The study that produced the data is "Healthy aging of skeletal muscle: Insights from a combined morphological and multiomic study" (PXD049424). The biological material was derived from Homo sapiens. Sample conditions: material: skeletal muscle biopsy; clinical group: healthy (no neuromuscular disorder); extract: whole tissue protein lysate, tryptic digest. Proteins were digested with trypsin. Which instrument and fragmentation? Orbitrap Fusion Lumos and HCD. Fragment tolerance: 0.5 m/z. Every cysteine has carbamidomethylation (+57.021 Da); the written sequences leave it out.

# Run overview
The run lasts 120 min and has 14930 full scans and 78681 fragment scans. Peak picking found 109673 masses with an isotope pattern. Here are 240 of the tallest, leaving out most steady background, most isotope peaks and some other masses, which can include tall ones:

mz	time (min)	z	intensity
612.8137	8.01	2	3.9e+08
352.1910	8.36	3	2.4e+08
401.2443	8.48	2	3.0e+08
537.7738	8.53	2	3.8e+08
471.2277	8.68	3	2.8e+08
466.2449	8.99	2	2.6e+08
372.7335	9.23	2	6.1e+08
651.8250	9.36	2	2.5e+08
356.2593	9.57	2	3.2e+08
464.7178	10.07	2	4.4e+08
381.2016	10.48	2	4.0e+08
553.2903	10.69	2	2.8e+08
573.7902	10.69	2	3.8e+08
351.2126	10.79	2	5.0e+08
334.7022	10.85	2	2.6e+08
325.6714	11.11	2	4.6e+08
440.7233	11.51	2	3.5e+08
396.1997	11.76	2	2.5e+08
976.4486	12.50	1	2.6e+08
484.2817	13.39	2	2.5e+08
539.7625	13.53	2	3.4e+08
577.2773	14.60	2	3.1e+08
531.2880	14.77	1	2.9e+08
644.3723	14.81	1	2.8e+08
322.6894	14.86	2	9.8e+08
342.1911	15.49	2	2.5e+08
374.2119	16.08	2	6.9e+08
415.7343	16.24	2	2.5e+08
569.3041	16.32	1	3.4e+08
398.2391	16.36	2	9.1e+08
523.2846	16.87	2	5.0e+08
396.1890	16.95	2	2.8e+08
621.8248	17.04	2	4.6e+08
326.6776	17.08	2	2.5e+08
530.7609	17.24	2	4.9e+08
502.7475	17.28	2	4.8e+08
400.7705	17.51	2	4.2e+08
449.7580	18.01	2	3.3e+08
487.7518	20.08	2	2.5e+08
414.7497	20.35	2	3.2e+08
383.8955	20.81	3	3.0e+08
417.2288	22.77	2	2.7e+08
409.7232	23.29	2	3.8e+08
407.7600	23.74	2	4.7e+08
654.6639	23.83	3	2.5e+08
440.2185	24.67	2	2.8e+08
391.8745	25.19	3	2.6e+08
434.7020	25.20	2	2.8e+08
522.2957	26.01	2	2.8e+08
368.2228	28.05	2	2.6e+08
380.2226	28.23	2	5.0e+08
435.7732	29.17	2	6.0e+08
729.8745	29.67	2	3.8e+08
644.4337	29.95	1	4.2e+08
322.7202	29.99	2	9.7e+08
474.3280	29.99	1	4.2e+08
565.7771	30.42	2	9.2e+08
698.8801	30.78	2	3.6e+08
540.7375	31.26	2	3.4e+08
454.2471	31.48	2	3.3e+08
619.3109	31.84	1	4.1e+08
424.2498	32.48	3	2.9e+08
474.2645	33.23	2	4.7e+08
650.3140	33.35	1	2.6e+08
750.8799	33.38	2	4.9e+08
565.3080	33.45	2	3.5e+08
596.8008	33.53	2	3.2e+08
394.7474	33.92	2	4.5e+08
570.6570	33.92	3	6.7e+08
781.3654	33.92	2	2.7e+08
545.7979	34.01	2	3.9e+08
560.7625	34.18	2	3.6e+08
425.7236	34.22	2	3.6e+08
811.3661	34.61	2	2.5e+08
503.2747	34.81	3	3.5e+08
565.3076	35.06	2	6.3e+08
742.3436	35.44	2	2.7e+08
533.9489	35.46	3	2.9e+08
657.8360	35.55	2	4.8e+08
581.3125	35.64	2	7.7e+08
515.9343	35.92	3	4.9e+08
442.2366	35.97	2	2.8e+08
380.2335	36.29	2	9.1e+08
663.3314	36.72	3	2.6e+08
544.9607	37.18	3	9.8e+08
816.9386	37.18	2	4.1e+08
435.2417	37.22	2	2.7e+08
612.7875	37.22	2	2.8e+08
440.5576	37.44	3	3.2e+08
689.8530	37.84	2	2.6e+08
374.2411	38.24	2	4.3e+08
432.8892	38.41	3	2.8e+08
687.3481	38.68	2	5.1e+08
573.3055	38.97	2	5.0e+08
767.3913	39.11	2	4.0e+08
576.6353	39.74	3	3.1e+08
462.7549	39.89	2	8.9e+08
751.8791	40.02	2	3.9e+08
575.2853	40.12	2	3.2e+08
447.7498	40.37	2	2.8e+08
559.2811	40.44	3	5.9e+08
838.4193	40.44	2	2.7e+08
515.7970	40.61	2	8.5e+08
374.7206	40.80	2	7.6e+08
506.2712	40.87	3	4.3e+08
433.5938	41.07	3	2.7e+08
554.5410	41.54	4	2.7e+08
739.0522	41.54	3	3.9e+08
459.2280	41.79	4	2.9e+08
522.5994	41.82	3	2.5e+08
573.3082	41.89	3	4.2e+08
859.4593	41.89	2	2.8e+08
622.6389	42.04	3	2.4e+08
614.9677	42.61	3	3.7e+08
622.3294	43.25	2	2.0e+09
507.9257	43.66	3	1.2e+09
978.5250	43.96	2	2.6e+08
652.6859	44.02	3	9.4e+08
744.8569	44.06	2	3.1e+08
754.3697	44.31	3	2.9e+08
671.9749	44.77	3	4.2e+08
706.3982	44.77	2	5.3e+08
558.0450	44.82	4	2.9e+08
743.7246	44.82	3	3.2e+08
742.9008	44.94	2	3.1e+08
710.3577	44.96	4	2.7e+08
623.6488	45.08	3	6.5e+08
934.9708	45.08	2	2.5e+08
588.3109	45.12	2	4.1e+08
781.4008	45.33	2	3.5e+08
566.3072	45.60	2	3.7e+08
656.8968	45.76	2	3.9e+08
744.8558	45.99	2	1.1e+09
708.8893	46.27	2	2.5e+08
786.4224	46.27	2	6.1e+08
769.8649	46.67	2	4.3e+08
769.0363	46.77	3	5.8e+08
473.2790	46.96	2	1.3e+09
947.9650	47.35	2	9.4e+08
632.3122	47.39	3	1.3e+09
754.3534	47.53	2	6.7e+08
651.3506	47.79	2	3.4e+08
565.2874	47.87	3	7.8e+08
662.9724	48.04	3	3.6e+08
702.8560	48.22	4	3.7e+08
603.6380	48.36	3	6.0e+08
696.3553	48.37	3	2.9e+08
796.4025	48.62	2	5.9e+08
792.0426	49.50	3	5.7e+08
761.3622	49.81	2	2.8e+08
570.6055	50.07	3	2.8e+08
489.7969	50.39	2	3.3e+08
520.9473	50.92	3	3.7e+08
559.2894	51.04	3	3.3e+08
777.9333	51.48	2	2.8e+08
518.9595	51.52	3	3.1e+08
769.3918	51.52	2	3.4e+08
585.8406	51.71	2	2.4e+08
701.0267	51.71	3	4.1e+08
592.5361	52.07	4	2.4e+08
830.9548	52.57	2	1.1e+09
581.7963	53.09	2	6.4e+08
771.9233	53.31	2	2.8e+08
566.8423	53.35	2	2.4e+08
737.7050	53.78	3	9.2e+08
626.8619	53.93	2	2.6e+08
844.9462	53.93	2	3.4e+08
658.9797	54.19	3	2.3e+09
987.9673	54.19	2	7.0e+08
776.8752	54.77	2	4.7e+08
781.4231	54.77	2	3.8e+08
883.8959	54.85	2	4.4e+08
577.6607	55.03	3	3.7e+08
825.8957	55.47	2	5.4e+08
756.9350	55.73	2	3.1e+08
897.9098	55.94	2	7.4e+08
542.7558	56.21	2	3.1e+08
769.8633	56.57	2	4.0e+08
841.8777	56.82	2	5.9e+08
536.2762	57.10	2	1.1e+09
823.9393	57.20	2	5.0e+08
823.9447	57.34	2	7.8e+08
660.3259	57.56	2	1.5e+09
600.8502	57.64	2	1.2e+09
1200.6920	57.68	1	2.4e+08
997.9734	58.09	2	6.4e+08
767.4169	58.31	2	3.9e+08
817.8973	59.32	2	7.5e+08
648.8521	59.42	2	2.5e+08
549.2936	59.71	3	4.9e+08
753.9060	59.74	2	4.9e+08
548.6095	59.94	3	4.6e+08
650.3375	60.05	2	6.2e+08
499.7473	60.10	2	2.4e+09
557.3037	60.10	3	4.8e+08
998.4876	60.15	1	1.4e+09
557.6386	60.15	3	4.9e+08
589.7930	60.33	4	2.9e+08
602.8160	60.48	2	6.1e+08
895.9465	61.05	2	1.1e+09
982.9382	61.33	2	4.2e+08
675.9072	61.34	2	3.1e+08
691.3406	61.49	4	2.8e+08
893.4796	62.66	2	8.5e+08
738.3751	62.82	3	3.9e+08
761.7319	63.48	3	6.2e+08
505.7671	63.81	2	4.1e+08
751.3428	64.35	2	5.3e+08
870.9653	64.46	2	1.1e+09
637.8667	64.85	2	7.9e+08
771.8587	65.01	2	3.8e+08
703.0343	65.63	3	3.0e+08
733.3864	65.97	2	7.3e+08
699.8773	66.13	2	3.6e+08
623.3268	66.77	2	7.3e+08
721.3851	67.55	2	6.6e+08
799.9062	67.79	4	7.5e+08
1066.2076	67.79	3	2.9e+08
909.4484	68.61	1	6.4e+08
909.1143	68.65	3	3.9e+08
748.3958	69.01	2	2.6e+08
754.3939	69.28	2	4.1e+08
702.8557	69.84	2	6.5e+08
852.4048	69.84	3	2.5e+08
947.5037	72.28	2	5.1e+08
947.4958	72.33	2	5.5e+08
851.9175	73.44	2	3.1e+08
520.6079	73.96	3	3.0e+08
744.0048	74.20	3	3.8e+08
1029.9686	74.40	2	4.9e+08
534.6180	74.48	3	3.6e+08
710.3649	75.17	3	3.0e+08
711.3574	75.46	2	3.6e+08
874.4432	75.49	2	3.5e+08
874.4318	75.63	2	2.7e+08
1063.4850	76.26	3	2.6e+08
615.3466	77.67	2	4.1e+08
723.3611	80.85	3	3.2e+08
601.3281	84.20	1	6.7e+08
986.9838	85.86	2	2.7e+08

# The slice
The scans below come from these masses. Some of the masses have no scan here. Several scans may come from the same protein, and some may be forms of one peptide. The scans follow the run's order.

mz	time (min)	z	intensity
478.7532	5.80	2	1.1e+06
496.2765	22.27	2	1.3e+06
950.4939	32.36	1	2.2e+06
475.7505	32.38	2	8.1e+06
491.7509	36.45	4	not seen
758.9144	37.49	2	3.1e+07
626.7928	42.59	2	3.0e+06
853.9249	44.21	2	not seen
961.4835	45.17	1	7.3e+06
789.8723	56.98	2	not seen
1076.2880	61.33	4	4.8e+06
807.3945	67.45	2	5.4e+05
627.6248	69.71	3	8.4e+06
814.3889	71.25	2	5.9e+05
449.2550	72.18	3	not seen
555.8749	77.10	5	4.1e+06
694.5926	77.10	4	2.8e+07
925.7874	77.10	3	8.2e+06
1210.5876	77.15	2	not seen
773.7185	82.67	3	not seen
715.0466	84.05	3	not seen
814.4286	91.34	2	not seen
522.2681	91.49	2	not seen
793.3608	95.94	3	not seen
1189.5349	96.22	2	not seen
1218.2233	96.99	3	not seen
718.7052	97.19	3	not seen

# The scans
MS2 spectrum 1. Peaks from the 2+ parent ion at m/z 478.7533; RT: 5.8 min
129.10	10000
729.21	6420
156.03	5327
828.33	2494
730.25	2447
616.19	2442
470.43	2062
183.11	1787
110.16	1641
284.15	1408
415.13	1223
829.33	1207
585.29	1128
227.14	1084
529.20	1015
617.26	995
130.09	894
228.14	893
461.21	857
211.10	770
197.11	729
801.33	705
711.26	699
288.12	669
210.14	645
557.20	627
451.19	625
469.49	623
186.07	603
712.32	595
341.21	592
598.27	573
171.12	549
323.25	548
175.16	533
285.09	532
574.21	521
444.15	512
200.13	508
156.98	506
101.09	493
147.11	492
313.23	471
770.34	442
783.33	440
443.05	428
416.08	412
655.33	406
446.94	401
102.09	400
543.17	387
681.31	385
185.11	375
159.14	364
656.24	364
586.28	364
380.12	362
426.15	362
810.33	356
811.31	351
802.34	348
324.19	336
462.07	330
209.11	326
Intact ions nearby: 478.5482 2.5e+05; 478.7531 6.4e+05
Match: KVLSNMGAH
Probability: 99%
Other contenders: -
Assignments:
m/z 156.03: y1+
m/z 227.14: y2+
m/z 284.15: y3+
m/z 415.13: y4+
m/z 529.20: y5+
m/z 616.19: y6+
m/z 729.21: y7+
m/z 828.33: y8+
m/z 228.14: b2+
m/z 341.21: b3+
m/z 801.33: b8+
m/z 209.11: y2-H2O+
m/z 598.27: y6-H2O+
m/z 711.26: y7-H2O+
m/z 810.33: y8-H2O+
m/z 210.14: b2-H2O+
m/z 211.10: b2-NH3+
m/z 323.25: b3-H2O+
m/z 655.33: b6-H2O+
m/z 783.33: b8-H2O+
m/z 101.09: a1+
m/z 200.13: a2+
m/z 313.23: a3+
m/z 110.16: Imm-H
m/z 416.08: y4+ isotope
m/z 617.26: y6+ isotope
m/z 802.34: b8+ isotope
m/z 829.33: y8+ isotope

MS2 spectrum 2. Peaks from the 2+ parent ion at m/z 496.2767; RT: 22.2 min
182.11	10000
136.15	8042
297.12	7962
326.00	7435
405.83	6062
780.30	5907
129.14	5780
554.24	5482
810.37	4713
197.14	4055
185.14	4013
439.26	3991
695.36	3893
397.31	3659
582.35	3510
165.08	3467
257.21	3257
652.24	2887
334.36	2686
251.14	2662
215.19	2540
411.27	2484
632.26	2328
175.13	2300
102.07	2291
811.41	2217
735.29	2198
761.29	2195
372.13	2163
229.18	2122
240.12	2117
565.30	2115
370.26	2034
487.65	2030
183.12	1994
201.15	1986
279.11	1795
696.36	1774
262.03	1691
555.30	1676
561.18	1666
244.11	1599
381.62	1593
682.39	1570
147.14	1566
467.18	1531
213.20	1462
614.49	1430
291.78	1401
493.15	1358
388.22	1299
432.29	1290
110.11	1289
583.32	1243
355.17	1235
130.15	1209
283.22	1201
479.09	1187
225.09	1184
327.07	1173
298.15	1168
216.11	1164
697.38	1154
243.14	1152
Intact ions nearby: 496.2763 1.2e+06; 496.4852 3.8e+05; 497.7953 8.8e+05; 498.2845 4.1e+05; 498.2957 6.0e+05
Match: KKPLDIDY
Probability: 99%
Other contenders: -
Assignments:
m/z 182.11: y1+
m/z 297.12: y2+
m/z 735.29: y6+
m/z 432.29: y7++
m/z 257.21: b2+
m/z 582.35: b5+
m/z 695.36: b6+
m/z 810.37: b7+
m/z 405.83: b7++
m/z 279.11: y2-H2O+
m/z 240.12: b2-NH3+
m/z 565.30: b5-NH3+
m/z 229.18: a2+
m/z 136.15: Imm-Y
m/z 583.32: b5+ isotope
m/z 696.36: b6+ isotope
m/z 811.41: b7+ isotope

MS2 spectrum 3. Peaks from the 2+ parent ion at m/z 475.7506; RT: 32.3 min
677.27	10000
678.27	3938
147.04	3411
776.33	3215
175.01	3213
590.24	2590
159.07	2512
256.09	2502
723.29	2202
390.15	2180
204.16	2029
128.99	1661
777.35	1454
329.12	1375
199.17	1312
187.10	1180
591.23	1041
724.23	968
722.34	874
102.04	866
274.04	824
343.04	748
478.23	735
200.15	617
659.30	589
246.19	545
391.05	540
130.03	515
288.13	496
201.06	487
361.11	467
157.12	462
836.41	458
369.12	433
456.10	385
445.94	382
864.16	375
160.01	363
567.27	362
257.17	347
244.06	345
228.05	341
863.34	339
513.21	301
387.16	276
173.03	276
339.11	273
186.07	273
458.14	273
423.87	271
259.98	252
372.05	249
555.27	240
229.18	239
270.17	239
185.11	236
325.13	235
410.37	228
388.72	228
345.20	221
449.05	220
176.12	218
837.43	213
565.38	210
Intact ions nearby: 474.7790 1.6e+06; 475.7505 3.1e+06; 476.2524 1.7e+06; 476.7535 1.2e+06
Match: SSVSLSWGK
Probability: 90%
Other contenders: TTASTSQVR (prob. 5%)
Assignments for the leading candidate:
m/z 204.16: y2+
m/z 390.15: y3+
m/z 590.24: y5+
m/z 677.27: y6+
m/z 339.11: y6++
m/z 776.33: y7+
m/z 863.34: y8+
m/z 175.01: b2+
m/z 274.04: b3+
m/z 361.11: b4+
m/z 128.99: y1-H2O+
m/z 186.07: y2-H2O+
m/z 187.10: y2-NH3+
m/z 659.30: y6-H2O+
m/z 157.12: b2-H2O+
m/z 256.09: b3-H2O+
m/z 343.04: b4-H2O+
m/z 456.10: b5-H2O+
m/z 147.04: y1+ or a2+
m/z 159.07: Imm-W
m/z 391.05: y3+ isotope
m/z 591.23: y5+ isotope
m/z 678.27: y6+ isotope
m/z 777.35: y7+ isotope

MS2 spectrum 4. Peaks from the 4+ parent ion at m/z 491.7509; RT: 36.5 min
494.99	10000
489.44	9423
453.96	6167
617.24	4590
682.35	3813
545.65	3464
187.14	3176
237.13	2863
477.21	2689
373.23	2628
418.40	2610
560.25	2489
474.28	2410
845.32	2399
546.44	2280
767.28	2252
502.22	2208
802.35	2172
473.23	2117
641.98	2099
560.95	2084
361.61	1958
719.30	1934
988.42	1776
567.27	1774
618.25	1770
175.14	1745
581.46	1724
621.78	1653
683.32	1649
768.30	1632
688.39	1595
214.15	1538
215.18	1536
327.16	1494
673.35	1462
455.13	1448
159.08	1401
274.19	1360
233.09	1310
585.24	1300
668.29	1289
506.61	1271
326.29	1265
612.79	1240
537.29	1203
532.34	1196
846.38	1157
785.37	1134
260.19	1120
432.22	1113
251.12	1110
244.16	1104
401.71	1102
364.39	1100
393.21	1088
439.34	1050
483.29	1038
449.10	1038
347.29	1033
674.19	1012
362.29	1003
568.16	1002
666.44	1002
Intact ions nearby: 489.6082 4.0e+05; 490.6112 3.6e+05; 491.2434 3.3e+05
Match: KPLDIDYMGEEQLREK
Probability: 99%
Other contenders: -
Assignments:
m/z 432.22: y3+
m/z 673.35: y5+
m/z 802.35: y6+
m/z 988.42: y8+
m/z 494.99: y8++
m/z 560.25: y9++
m/z 641.98: y10++
m/z 567.27: b5+
m/z 682.35: b6+
m/z 845.32: b7+
m/z 767.28: b13++
m/z 785.37: y6-NH3+
m/z 683.32: b6+ isotope
m/z 846.38: b7+ isotope

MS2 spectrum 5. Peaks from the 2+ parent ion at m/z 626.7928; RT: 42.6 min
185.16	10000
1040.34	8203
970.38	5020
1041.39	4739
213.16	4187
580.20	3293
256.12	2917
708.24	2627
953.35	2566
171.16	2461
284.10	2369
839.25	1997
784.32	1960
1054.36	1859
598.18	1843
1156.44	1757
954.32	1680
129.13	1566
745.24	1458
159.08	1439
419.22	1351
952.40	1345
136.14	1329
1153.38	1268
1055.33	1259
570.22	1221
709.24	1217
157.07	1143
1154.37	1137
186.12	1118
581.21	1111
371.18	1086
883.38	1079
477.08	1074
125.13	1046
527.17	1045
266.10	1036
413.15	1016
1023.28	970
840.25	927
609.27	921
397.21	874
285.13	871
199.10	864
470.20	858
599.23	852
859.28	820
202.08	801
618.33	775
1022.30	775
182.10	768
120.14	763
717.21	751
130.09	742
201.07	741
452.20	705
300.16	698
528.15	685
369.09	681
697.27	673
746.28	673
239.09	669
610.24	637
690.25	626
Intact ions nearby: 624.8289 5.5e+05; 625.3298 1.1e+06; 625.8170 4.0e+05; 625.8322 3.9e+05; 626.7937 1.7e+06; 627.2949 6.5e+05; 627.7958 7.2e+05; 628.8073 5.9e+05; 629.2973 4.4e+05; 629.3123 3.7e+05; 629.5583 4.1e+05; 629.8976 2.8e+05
Match: VLSNMGAHFGGY
Probability: 99%
Other contenders: -
Assignments:
m/z 182.10: y1+
m/z 239.09: y2+
m/z 580.20: y5+
m/z 708.24: y7+
m/z 839.25: y8+
m/z 953.35: y9+
m/z 477.08: y9++
m/z 1040.34: y10+
m/z 1153.38: y11+
m/z 213.16: b2+
m/z 300.16: b3+
m/z 690.25: y7-H2O+
m/z 1022.30: y10-H2O+
m/z 397.21: b4-NH3+
m/z 527.17: b5-H2O+
m/z 1054.36: b11-NH3+
m/z 185.16: a2+
m/z 120.14: Imm-F
m/z 136.14: Imm-Y
m/z 581.21: y5+ isotope
m/z 709.24: y7+ isotope
m/z 840.25: y8+ isotope
m/z 954.32: y9+ isotope
m/z 1041.39: y10+ isotope
m/z 1055.33: b11-NH3+ isotope
m/z 1154.37: y11+ isotope

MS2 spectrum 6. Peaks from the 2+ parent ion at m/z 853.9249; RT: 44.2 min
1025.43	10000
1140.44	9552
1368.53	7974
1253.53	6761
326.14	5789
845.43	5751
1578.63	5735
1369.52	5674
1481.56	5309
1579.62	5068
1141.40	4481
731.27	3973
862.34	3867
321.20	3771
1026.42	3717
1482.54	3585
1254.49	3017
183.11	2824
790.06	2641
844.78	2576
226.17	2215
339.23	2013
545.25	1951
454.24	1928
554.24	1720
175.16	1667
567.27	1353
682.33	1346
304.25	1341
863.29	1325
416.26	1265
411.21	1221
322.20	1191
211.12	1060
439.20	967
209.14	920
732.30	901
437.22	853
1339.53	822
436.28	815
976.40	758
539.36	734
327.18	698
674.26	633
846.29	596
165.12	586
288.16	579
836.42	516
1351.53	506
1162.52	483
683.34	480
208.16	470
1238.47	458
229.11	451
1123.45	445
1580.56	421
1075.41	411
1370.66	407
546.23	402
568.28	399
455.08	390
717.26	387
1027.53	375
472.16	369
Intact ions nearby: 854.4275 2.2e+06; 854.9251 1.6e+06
Compared with scan 4, the neutral mass is about 257.14 Da lighter. Shared peaks include scan 4's b5+ and b6+. Moved by the same mass: scan 4's y3+ to 175.16 (y1+ here), y5+ to 416.26 (y3+ here), y6+ to 545.25 (y4+ here), y8+ to 731.27 (y6+ here).
Match: KPLDIDYMGEEQLR
Probability: 99%
Other contenders: -
Assignments:
m/z 175.16: y1+
m/z 288.16: y2+
m/z 416.26: y3+
m/z 545.25: y4+
m/z 674.26: y5+
m/z 731.27: y6+
m/z 862.34: y7+
m/z 1025.43: y8+
m/z 1140.44: y9+
m/z 1253.53: y10+
m/z 1368.53: y11+
m/z 1481.56: y12+
m/z 1578.63: y13+
m/z 790.06: y13++
m/z 226.17: b2+
m/z 339.23: b3+
m/z 454.24: b4+
m/z 567.27: b5+
m/z 682.33: b6+
m/z 976.40: b8+
m/z 1162.52: b10+
m/z 1123.45: y9-NH3+
m/z 1351.53: y11-NH3+
m/z 208.16: b2-H2O+
m/z 209.14: b2-NH3+
m/z 321.20: b3-H2O+
m/z 436.28: b4-H2O+
m/z 437.22: b4-NH3+
m/z 539.36: a5+
m/z 844.78: p-H2O++
m/z 455.08: b4+ isotope
m/z 546.23: y4+ isotope
m/z 568.28: b5+ isotope
m/z 683.34: b6+ isotope
m/z 732.30: y6+ isotope
m/z 863.29: y7+ isotope
m/z 1026.42: y8+ isotope
m/z 1141.40: y9+ isotope
m/z 1254.49: y10+ isotope
m/z 1369.52: y11+ isotope
m/z 1482.54: y12+ isotope
m/z 1579.62: y13+ isotope

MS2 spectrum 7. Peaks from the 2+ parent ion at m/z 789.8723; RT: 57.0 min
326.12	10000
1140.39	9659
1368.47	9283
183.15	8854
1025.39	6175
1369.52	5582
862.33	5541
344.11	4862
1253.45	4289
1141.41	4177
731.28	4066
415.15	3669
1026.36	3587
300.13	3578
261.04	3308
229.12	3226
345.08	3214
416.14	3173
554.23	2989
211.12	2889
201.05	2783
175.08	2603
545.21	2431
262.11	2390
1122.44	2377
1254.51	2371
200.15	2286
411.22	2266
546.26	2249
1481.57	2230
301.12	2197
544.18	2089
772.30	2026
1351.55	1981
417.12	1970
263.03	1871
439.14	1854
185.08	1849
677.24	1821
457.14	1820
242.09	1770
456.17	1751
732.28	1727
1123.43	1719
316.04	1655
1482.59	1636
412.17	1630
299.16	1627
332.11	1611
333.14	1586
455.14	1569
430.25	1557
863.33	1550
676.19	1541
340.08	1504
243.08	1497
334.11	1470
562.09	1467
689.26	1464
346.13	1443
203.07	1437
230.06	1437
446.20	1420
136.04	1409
Relative to scan 6, the neutral mass is about 128.11 Da lighter. Shared peaks include that scan's y4+, y6+, y7+, y8+, y9+, y10+, y11+ and y12+. Shifted by that mass: that scan's b3+ to 211.12 (b2+ here), b4+ to 326.12 (b3+ here), b5+ to 439.14 (b4+ here), b6+ to 554.23 (b5+ here).
Match: PLDIDYMGEEQLR
Probability: 90%
Other contenders: -
Assignments:
m/z 175.08: y1+
m/z 545.21: y4+
m/z 731.28: y6+
m/z 862.33: y7+
m/z 1025.39: y8+
m/z 1140.39: y9+
m/z 1253.45: y10+
m/z 1368.47: y11+
m/z 1481.57: y12+
m/z 211.12: b2+
m/z 326.12: b3+
m/z 439.14: b4+
m/z 554.23: b5+
m/z 1122.44: y9-H2O+
m/z 1351.55: y11-NH3+
m/z 183.15: a2+
m/z 411.22: a4+
m/z 689.26: a6+
m/z 136.04: Imm-Y
m/z 732.28: y6+ isotope
m/z 863.33: y7+ isotope
m/z 1026.36: y8+ isotope
m/z 1141.41: y9+ isotope
m/z 1254.51: y10+ isotope
m/z 1369.52: y11+ isotope
m/z 1482.59: y12+ isotope

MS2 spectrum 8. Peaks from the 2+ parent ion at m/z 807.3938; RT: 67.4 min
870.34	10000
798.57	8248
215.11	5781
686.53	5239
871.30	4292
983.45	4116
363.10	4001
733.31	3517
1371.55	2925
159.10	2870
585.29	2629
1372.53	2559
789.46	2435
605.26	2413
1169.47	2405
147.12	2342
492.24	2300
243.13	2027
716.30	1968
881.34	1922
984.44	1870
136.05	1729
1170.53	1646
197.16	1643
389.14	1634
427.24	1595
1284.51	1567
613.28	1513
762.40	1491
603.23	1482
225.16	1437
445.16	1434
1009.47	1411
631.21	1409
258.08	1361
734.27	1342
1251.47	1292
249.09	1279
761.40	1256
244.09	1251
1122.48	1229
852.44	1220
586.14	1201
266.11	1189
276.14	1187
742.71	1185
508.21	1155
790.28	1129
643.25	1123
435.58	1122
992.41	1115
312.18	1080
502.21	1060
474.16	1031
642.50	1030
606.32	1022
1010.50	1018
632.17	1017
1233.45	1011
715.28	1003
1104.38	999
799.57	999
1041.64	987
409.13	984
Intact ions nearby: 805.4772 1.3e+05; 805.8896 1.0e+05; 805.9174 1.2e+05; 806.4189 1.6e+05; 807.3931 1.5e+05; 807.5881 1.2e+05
Match: ELSDWIHQLESEK
Probability: 99%
Other contenders: -
Assignments:
m/z 147.12: y1+
m/z 276.14: y2+
m/z 363.10: y3+
m/z 605.26: y5+
m/z 733.31: y6+
m/z 870.34: y7+
m/z 435.58: y7++
m/z 983.45: y8+
m/z 1169.47: y9+
m/z 585.29: y9++
m/z 1284.51: y10+
m/z 1371.55: y11+
m/z 686.53: y11++
m/z 243.13: b2+
m/z 445.16: b4+
m/z 631.21: b5+
m/z 881.34: b7+
m/z 1009.47: b8+
m/z 1122.48: b9+
m/z 1251.47: b10+
m/z 258.08: y2-H2O+
m/z 474.16: y4-H2O+
m/z 715.28: y6-H2O+
m/z 225.16: b2-H2O+
m/z 312.18: b3-H2O+
m/z 613.28: b5-H2O+
m/z 992.41: b8-NH3+
m/z 1233.45: b10-H2O+
m/z 215.11: a2+
m/z 603.23: a5+
m/z 492.24: y4+ or y8++
m/z 716.30: y6-NH3+ or a6+
m/z 798.57: p-H2O++
m/z 159.10: Imm-W
m/z 606.32: y5+ isotope
m/z 734.27: y6+ isotope
m/z 871.30: y7+ isotope
m/z 984.44: y8+ isotope
m/z 1010.50: b8+ isotope
m/z 1170.53: y9+ isotope
m/z 1372.53: y11+ isotope

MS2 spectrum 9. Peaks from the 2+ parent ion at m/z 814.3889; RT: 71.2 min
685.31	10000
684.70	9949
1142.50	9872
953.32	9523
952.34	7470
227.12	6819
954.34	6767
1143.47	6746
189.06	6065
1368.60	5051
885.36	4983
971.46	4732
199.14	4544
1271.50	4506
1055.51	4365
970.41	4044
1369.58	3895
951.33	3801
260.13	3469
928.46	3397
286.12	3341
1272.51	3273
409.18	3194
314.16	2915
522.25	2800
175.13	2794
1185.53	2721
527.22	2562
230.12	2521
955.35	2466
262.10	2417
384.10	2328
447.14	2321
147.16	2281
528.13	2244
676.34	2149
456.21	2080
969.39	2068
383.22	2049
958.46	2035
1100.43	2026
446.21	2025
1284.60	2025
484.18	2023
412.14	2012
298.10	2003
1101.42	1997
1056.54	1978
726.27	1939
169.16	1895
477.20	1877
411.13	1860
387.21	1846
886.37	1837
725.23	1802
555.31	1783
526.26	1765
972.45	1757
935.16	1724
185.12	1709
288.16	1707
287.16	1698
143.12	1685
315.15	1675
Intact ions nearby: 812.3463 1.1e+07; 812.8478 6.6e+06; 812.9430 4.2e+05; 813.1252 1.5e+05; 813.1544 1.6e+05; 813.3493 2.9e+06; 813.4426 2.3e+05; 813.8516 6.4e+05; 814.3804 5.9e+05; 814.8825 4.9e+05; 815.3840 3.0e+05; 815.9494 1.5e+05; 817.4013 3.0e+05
Match: MGAPESGLAEYLFDK
Probability: 99%
Other contenders: -
Assignments:
m/z 147.16: y1+
m/z 262.10: y2+
m/z 409.18: y3+
m/z 522.25: y4+
m/z 685.31: y5+
m/z 885.36: y7+
m/z 1055.51: y9+
m/z 1142.50: y10+
m/z 1271.50: y11+
m/z 1368.60: y12+
m/z 684.70: y12++
m/z 189.06: b2+
m/z 260.13: b3+
m/z 555.31: b6-H2O+
m/z 725.23: b8-H2O+
m/z 886.37: y7+ isotope
m/z 1056.54: y9+ isotope
m/z 1143.47: y10+ isotope
m/z 1272.51: y11+ isotope
m/z 1369.58: y12+ isotope

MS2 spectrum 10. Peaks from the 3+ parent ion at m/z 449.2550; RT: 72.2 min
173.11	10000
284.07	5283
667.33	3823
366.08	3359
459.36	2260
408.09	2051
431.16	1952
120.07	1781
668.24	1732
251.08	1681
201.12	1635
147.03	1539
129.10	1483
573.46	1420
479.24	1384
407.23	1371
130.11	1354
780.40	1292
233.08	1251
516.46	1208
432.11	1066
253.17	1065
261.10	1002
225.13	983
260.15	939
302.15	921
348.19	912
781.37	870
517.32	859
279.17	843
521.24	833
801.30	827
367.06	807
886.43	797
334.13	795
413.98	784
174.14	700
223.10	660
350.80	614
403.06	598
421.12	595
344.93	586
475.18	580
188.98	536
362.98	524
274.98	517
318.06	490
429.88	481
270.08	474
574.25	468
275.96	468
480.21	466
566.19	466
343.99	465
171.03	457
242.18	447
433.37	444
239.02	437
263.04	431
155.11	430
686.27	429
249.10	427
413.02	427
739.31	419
Match: SLLDHLPYFIK
Probability: 99%
Other contenders: -
Assignments:
m/z 147.03: y1+
m/z 260.15: y2+
m/z 407.23: y3+
m/z 667.33: y5+
m/z 334.13: y5++
m/z 780.40: y6+
m/z 459.36: y7++
m/z 573.46: y9++
m/z 201.12: b2+
m/z 566.19: b5+
m/z 284.07: b5++
m/z 129.10: y1-H2O+
m/z 242.18: y2-H2O+
m/z 173.11: a2+
m/z 120.07: Imm-F
m/z 668.24: y5+ isotope

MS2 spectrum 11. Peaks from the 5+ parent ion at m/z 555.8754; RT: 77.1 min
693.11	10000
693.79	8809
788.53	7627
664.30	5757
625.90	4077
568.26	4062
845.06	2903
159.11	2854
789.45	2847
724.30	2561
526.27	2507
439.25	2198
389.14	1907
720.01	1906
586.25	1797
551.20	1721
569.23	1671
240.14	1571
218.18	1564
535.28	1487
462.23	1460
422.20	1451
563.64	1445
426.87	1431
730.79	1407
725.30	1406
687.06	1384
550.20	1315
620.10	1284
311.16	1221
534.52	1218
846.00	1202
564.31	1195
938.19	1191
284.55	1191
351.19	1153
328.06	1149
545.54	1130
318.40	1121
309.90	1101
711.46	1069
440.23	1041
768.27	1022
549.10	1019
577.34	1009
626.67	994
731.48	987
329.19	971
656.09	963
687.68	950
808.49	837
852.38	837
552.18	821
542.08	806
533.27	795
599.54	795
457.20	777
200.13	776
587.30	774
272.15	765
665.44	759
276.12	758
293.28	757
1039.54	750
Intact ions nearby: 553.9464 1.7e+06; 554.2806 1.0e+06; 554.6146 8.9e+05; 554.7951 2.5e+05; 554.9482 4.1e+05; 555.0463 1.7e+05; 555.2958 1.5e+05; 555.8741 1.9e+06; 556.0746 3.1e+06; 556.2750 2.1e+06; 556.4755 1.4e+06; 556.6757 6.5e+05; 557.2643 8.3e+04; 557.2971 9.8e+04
Match: EKAQELSDWIHQLESEKFDLMAK
Probability: 90%
Other contenders: -
Assignments:
m/z 218.18: y2+
m/z 462.23: y4+
m/z 577.34: y5+
m/z 724.30: y6+
m/z 852.38: y7+
m/z 426.87: y7++
m/z 599.54: y10++
m/z 656.09: y11++
m/z 720.01: y12++
m/z 788.53: y13++
m/z 845.06: y14++
m/z 938.19: y15++
m/z 625.90: y15+++
m/z 664.30: y16+++
m/z 693.11: y17+++
m/z 457.20: b4+
m/z 586.25: b5+
m/z 200.13: y2-H2O+
m/z 240.14: b2-H2O+
m/z 311.16: b3-H2O+
m/z 439.25: b4-H2O+
m/z 568.26: b5-H2O+
m/z 159.11: Imm-W
m/z 569.23: b5-H2O+ isotope
m/z 587.30: b5+ isotope
m/z 725.30: y6+ isotope

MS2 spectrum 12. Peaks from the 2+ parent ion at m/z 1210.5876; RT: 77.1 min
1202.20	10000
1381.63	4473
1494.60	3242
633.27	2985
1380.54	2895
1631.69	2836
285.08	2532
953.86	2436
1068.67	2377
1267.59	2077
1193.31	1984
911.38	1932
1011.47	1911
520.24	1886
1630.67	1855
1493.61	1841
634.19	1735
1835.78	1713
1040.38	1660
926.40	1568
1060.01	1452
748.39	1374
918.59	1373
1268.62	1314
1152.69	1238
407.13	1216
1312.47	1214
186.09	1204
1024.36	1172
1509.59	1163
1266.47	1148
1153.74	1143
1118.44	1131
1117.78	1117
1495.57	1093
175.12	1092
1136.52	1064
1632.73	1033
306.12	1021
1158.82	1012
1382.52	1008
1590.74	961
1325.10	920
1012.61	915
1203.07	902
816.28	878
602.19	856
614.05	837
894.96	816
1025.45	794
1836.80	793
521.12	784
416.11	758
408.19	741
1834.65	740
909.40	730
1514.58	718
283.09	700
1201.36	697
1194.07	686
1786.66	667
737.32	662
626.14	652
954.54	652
Match: NAVNDAGFHLNN(+0.98)QLYDIITMR
Probability: 90%
Other contenders: NAVNDAGFHLN(+0.98)NQLYDIITMR (prob. 5%)
Assignments for the leading candidate:
m/z 175.12: y1+
m/z 306.12: y2+
m/z 407.13: y3+
m/z 520.24: y4+
m/z 633.27: y5+
m/z 748.39: y6+
m/z 911.38: y7+
m/z 1024.36: y8+
m/z 1152.69: y9+
m/z 1267.59: y10+
m/z 1381.63: y11+
m/z 1494.60: y12+
m/z 1631.69: y13+
m/z 816.28: y13++
m/z 1835.78: y15+
m/z 918.59: y15++
m/z 953.86: y16++
m/z 1068.67: y18++
m/z 186.09: b2+
m/z 285.08: b3+
m/z 926.40: b9+
m/z 1509.59: b14+
m/z 909.40: b9-NH3+
m/z 1136.52: b11-NH3+
m/z 1011.47: y17++ or a10+
m/z 1201.36: p-H2O++
m/z 521.12: y4+ isotope
m/z 1025.45: y8+ isotope
m/z 1153.74: y9+ isotope
m/z 1268.62: y10+ isotope
m/z 1382.52: y11+ isotope
m/z 1495.57: y12+ isotope
m/z 1632.73: y13+ isotope
m/z 1836.80: y15+ isotope

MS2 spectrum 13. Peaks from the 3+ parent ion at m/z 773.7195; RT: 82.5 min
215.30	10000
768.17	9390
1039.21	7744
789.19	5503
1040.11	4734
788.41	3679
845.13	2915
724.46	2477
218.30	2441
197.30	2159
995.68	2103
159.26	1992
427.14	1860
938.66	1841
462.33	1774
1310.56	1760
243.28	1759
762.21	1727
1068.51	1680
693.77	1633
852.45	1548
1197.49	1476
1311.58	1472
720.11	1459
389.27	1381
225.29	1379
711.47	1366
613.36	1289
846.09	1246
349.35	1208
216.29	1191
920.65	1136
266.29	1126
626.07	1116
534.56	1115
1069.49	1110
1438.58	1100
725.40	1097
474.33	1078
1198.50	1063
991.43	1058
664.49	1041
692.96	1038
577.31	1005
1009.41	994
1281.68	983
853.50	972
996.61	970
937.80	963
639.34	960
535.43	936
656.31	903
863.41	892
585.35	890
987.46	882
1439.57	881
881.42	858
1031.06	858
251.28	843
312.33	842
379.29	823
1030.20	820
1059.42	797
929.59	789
Compared with scan 11, this peptide measures about 456.20 Da lighter. The peaks in common include scan 11's y4+, y5+, y6+, y7+, y11++, y12++, y13++ and y14++.
Match: ELSDWIHQLESEKFDLMAK
Probability: 99%
Other contenders: -
Assignments:
m/z 218.30: y2+
m/z 349.35: y3+
m/z 462.33: y4+
m/z 577.31: y5+
m/z 724.46: y6+
m/z 852.45: y7+
m/z 1068.51: y9+
m/z 1197.49: y10+
m/z 1310.56: y11+
m/z 656.31: y11++
m/z 1438.58: y12+
m/z 720.11: y12++
m/z 788.41: y13++
m/z 845.13: y14++
m/z 995.68: y16++
m/z 1039.21: y17++
m/z 243.28: b2+
m/z 881.42: b7+
m/z 1009.41: b8+
m/z 1030.20: y17-H2O++
m/z 613.36: b5-H2O+
m/z 991.43: b8-H2O+
m/z 920.65: b15-H2O++
m/z 215.30: a2+
m/z 427.14: b4-H2O+ or y7++
m/z 768.17: p-H2O+++
m/z 159.26: Imm-W
m/z 725.40: y6+ isotope
m/z 853.50: y7+ isotope
m/z 1069.49: y9+ isotope
m/z 1198.50: y10+ isotope
m/z 1311.58: y11+ isotope
m/z 1439.57: y12+ isotope

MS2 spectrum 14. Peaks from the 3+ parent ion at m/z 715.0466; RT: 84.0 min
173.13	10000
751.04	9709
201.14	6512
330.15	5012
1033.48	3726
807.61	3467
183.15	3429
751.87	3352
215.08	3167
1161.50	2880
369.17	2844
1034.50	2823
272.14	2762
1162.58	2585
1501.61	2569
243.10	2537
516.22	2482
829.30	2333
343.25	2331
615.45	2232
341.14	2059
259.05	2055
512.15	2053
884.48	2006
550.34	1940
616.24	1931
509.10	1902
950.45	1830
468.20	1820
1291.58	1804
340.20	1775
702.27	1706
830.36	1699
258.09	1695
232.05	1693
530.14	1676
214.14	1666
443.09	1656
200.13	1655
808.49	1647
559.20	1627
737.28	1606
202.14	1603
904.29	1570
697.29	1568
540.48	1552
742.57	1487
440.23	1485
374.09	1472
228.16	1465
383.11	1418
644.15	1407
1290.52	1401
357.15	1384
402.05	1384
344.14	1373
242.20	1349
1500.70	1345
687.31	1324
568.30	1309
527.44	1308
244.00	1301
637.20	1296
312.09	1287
Match: SLAEELPLEQGFTIVFHGR
Probability: 99%
Other contenders: -
Assignments:
m/z 232.05: y2+
m/z 369.17: y3+
m/z 516.22: y4+
m/z 615.45: y5+
m/z 829.30: y7+
m/z 1033.48: y9+
m/z 1161.50: y10+
m/z 1290.52: y11+
m/z 702.27: y12++
m/z 1500.70: y13+
m/z 751.04: y13++
m/z 807.61: y14++
m/z 201.14: b2+
m/z 272.14: b3+
m/z 530.14: b5+
m/z 214.14: y2-H2O+
m/z 215.08: y2-NH3+
m/z 183.15: b2-H2O+
m/z 383.11: b4-H2O+
m/z 512.15: b5-H2O+
m/z 173.13: a2+
m/z 1034.50: y9+ isotope
m/z 1162.58: y10+ isotope

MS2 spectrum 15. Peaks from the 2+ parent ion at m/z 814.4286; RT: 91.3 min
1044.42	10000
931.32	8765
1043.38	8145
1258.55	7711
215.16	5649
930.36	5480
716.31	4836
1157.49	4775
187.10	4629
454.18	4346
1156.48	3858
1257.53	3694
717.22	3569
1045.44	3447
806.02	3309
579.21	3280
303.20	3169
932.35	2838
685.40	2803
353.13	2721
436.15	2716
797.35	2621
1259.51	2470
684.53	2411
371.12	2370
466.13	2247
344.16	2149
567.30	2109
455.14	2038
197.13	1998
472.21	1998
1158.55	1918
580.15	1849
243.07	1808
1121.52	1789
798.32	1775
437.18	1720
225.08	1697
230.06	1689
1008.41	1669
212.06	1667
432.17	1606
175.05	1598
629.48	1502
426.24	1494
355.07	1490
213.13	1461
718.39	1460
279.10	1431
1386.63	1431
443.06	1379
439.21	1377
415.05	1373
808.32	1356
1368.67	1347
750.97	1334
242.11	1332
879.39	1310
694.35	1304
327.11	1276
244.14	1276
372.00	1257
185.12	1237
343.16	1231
Match: ELQTLIDVHFEQR
Probability: 99%
Other contenders: -
Assignments:
m/z 175.05: y1+
m/z 303.20: y2+
m/z 432.17: y3+
m/z 579.21: y4+
m/z 716.31: y5+
m/z 930.36: y7+
m/z 1043.38: y8+
m/z 1156.48: y9+
m/z 1257.53: y10+
m/z 629.48: y10++
m/z 243.07: b2+
m/z 371.12: b3+
m/z 472.21: b4+
m/z 415.05: y3-NH3+
m/z 797.35: y6-H2O+
m/z 225.08: b2-H2O+
m/z 353.13: b3-H2O+
m/z 454.18: b4-H2O+
m/z 567.30: b5-H2O+
m/z 215.16: a2+
m/z 343.16: a3+

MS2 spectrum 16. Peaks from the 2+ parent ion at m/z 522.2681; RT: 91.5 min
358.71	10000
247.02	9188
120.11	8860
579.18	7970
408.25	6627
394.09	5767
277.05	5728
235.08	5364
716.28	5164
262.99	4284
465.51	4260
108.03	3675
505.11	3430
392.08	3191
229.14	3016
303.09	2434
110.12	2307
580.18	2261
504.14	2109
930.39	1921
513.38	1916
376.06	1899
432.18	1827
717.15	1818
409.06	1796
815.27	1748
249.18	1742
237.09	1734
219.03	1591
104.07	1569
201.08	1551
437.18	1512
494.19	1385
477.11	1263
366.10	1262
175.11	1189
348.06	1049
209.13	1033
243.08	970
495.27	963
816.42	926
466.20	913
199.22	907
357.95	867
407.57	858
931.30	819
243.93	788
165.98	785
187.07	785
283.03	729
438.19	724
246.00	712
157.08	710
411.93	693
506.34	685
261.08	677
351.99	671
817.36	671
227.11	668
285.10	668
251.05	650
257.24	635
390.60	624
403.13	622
Against scan 15, this peptide measures about 584.32 Da lighter. Shared peaks include scan 15's y1+, y2+, y3+, y4+, y5+ and y7+.
Match: IDVHFEQR
Probability: 99%
Other contenders: -
Assignments:
m/z 175.11: y1+
m/z 303.09: y2+
m/z 432.18: y3+
m/z 579.18: y4+
m/z 716.28: y5+
m/z 358.71: y5++
m/z 815.27: y6+
m/z 408.25: y6++
m/z 930.39: y7+
m/z 229.14: b2+
m/z 157.08: y1-H2O+
m/z 285.10: y2-H2O+
m/z 201.08: a2+
m/z 437.18: a4+
m/z 513.38: p-H2O++
m/z 110.12: Imm-H
m/z 120.11: Imm-F
m/z 580.18: y4+ isotope
m/z 717.15: y5+ isotope
m/z 816.42: y6+ isotope
m/z 931.30: y7+ isotope

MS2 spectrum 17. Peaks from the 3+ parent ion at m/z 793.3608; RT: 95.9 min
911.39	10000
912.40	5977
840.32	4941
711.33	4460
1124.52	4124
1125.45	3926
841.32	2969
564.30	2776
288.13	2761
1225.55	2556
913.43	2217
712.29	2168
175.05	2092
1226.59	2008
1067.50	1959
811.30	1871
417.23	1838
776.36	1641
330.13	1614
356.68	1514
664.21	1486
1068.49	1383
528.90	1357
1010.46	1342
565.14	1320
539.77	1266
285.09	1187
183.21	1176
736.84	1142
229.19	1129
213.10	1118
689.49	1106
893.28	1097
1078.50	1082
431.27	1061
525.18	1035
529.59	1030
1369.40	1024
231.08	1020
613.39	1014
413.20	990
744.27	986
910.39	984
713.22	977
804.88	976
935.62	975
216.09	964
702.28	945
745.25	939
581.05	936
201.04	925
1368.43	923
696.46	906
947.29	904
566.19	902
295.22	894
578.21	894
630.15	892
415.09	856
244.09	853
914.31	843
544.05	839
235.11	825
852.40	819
Match: GGNTTEAMEDFTGGVAEFFEIR
Probability: 99%
Other contenders: -
Assignments:
m/z 175.05: y1+
m/z 288.13: y2+
m/z 417.23: y3+
m/z 564.30: y4+
m/z 711.33: y5+
m/z 840.32: y6+
m/z 911.39: y7+
m/z 1010.46: y8+
m/z 1067.50: y9+
m/z 1124.52: y10+
m/z 1225.55: y11+
m/z 613.39: y11++
m/z 910.39: y16++
m/z 229.19: b3+
m/z 330.13: b4+
m/z 431.27: b5+
m/z 1368.43: b14+
m/z 413.20: b5-H2O+
m/z 201.04: a3+
m/z 744.27: y13++ or b8-H2O+
m/z 565.14: y4+ isotope
m/z 712.29: y5+ isotope
m/z 841.32: y6+ isotope
m/z 912.40: y7+ isotope
m/z 1068.49: y9+ isotope
m/z 1226.59: y11+ isotope

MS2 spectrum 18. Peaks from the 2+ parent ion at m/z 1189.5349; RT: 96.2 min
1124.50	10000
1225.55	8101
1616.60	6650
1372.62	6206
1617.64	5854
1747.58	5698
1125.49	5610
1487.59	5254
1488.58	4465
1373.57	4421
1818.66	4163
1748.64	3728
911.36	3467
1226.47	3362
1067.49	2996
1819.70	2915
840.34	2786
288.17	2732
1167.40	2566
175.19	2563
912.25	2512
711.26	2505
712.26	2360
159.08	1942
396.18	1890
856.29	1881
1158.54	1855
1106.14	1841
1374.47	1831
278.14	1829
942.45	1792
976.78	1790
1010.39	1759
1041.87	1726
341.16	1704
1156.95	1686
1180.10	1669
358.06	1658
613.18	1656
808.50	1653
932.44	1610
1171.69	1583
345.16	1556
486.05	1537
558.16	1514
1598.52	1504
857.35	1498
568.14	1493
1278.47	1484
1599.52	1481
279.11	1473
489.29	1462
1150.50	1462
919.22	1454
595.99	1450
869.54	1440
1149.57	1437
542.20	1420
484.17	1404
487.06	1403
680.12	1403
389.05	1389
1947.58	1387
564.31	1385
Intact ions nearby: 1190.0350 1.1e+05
Same neutral mass as scan 17, in a different charge state and at about the same time. Recurring here: scan 17's y4+, y5+, y6+, y7+, y8+, y9+, y10+ and y11+.
Match: GGNTTEAMEDFTGGVAEFFEIR
Probability: 99%
Other contenders: -
Assignments:
m/z 175.19: y1+
m/z 288.17: y2+
m/z 564.31: y4+
m/z 711.26: y5+
m/z 840.34: y6+
m/z 911.36: y7+
m/z 1010.39: y8+
m/z 1067.49: y9+
m/z 1124.50: y10+
m/z 1225.55: y11+
m/z 1372.62: y12+
m/z 1487.59: y13+
m/z 1616.60: y14+
m/z 1747.58: y15+
m/z 1818.66: y16+
m/z 542.20: b6-H2O+
m/z 613.18: b7-H2O+
m/z 912.25: y7+ isotope
m/z 1125.49: y10+ isotope
m/z 1226.47: y11+ isotope
m/z 1373.57: y12+ isotope
m/z 1488.58: y13+ isotope
m/z 1617.64: y14+ isotope
m/z 1748.64: y15+ isotope
m/z 1819.70: y16+ isotope

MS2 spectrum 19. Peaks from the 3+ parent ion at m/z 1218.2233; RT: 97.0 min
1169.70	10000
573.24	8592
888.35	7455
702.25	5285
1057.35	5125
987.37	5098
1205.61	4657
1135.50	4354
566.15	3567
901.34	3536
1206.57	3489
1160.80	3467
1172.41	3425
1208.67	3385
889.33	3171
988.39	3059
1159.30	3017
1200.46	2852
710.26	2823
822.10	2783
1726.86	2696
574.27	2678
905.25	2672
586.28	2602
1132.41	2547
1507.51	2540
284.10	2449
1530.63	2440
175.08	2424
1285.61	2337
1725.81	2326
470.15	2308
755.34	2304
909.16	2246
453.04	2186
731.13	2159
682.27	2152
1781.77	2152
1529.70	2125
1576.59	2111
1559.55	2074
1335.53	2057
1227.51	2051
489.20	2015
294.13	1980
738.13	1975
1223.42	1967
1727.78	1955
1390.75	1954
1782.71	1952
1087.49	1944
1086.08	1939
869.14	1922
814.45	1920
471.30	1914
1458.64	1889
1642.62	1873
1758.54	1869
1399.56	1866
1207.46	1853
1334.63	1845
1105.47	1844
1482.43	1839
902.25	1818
Match: HAQGGTWYGVDINNEDIADNFEAFVWEPAMVR via the M+1 peak
Probability: 55%
Other contenders: HAQGGTWYGVDINN(+0.98)EDIADNFEAFVWEPAMVR (prob. 5%); HAQGGTWYGVDINNEDIADN(+0.98)FEAFVWEPAMVR (prob. 5%)
Assignments for the leading candidate:
m/z 175.08: y1+
m/z 573.24: y5+
m/z 702.25: y6+
m/z 888.35: y7+
m/z 987.37: y8+
m/z 1205.61: y10+
m/z 1334.63: y11+
m/z 1781.77: y15+
m/z 738.13: b7+
m/z 901.34: b8+
m/z 1057.35: b10+
m/z 1172.41: b11+
m/z 1285.61: b12+
m/z 1399.56: b13+
m/z 1642.62: b15+
m/z 822.10: b15++
m/z 1086.08: b20++
m/z 1159.30: b21++
m/z 710.26: a7+
m/z 574.27: y5+ isotope
m/z 889.33: y7+ isotope
m/z 902.25: b8+ isotope
m/z 988.39: y8+ isotope
m/z 1206.57: y10+ isotope
m/z 1782.71: y15+ isotope

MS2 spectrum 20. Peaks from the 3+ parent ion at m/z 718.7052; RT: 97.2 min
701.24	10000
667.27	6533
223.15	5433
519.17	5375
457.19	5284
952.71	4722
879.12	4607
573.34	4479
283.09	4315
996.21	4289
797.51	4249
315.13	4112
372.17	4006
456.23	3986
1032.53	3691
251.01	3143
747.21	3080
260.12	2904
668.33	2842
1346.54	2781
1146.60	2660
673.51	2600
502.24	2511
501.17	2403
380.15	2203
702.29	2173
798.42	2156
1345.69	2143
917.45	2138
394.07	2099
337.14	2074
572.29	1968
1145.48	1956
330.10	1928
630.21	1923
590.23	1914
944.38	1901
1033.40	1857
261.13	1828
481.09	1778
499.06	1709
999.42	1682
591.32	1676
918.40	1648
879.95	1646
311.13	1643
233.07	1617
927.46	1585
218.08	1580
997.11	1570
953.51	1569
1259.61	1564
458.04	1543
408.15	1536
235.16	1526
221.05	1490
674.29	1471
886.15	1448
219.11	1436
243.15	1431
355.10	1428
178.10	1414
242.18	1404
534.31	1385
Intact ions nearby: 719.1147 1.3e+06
Relative to scan 10, the neutral mass is about 808.35 Da heavier. Recurring here: that scan's y2+, y5+ and y9++.
Match: YSFYTFSLLDHLPYFIK
Probability: 99%
Other contenders: -
Assignments:
m/z 260.12: y2+
m/z 667.27: y5+
m/z 917.45: y7+
m/z 1032.53: y8+
m/z 1145.48: y9+
m/z 573.34: y9++
m/z 630.21: y10++
m/z 1345.69: y11+
m/z 673.51: y11++
m/z 747.21: y12++
m/z 797.51: y13++
m/z 879.12: y14++
m/z 952.71: y15++
m/z 996.21: y16++
m/z 251.01: b2+
m/z 242.18: y2-H2O+
m/z 243.15: y2-NH3+
m/z 233.07: b2-H2O+
m/z 380.15: b3-H2O+
m/z 223.15: a2+
m/z 668.33: y5+ isotope
m/z 1033.40: y8+ isotope

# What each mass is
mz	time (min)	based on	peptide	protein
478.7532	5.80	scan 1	KVLSNMGAH	TNNT1
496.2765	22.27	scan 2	KKPLDIDY	TNNT1
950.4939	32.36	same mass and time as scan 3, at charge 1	SSVSLSWGK	-
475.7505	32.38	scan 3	SSVSLSWGK	-
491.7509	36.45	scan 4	KPLDIDYMGEEQLREK	a variant or close relative of TNNT1
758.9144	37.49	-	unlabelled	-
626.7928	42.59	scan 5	VLSNMGAHFGGY	TNNT1
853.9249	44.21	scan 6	KPLDIDYMGEEQLR	TNNT1
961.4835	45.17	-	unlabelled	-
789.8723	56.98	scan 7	PLDIDYMGEEQLR	TNNT1
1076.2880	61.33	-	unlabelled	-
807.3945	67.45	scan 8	ELSDWIHQLESEK	TNNT1
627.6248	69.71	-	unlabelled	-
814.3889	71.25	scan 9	MGAPESGLAEYLFDK	FTH1
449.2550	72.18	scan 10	SLLDHLPYFIK	HACD1
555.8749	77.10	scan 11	EKAQELSDWIHQLESEKFDLMAK	TNNT1
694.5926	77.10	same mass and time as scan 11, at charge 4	EKAQELSDWIHQLESEKFDLMAK	TNNT1
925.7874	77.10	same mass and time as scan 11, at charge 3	EKAQELSDWIHQLESEKFDLMAK	TNNT1
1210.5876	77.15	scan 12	NAVNDAGFHLNN(+0.98)QLYDIITMR (site uncertain)	CAPN3
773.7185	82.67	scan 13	ELSDWIHQLESEKFDLMAK	TNNT1
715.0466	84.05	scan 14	SLAEELPLEQGFTIVFHGR	PLCD4
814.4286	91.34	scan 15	ELQTLIDVHFEQR	TNNT1
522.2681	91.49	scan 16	IDVHFEQR	TNNT1
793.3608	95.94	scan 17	GGNTTEAMEDFTGGVAEFFEIR	CAPN3
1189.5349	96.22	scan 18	GGNTTEAMEDFTGGVAEFFEIR	CAPN3
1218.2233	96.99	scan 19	HAQGGTWYGVDINNEDIADNFEAFVWEPAMVR via the M+1 peak (uncertain)	CCT7, if the peptide is right
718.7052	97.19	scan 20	YSFYTFSLLDHLPYFIK	HACD1

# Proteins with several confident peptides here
- Scans 1, 2, 4, 5, 6, 7, 8, 11, 13, 15 and 16: 11 peptides of Troponin T, slow skeletal muscle (TNNT1, P13805) or of its close relatives.
- Scans 10 and 20: 2 peptides of Very-long-chain (3R)-3-hydroxyacyl-CoA dehydratase 1 (HACD1, B0YJ81). These scans cover residues 183-199 of its 288 residues.
- Scans 12, 17 and 18: 2 peptides of Calpain-3 (CAPN3, P20807). These scans cover residues 221-242 and 749-769 of its 821 residues.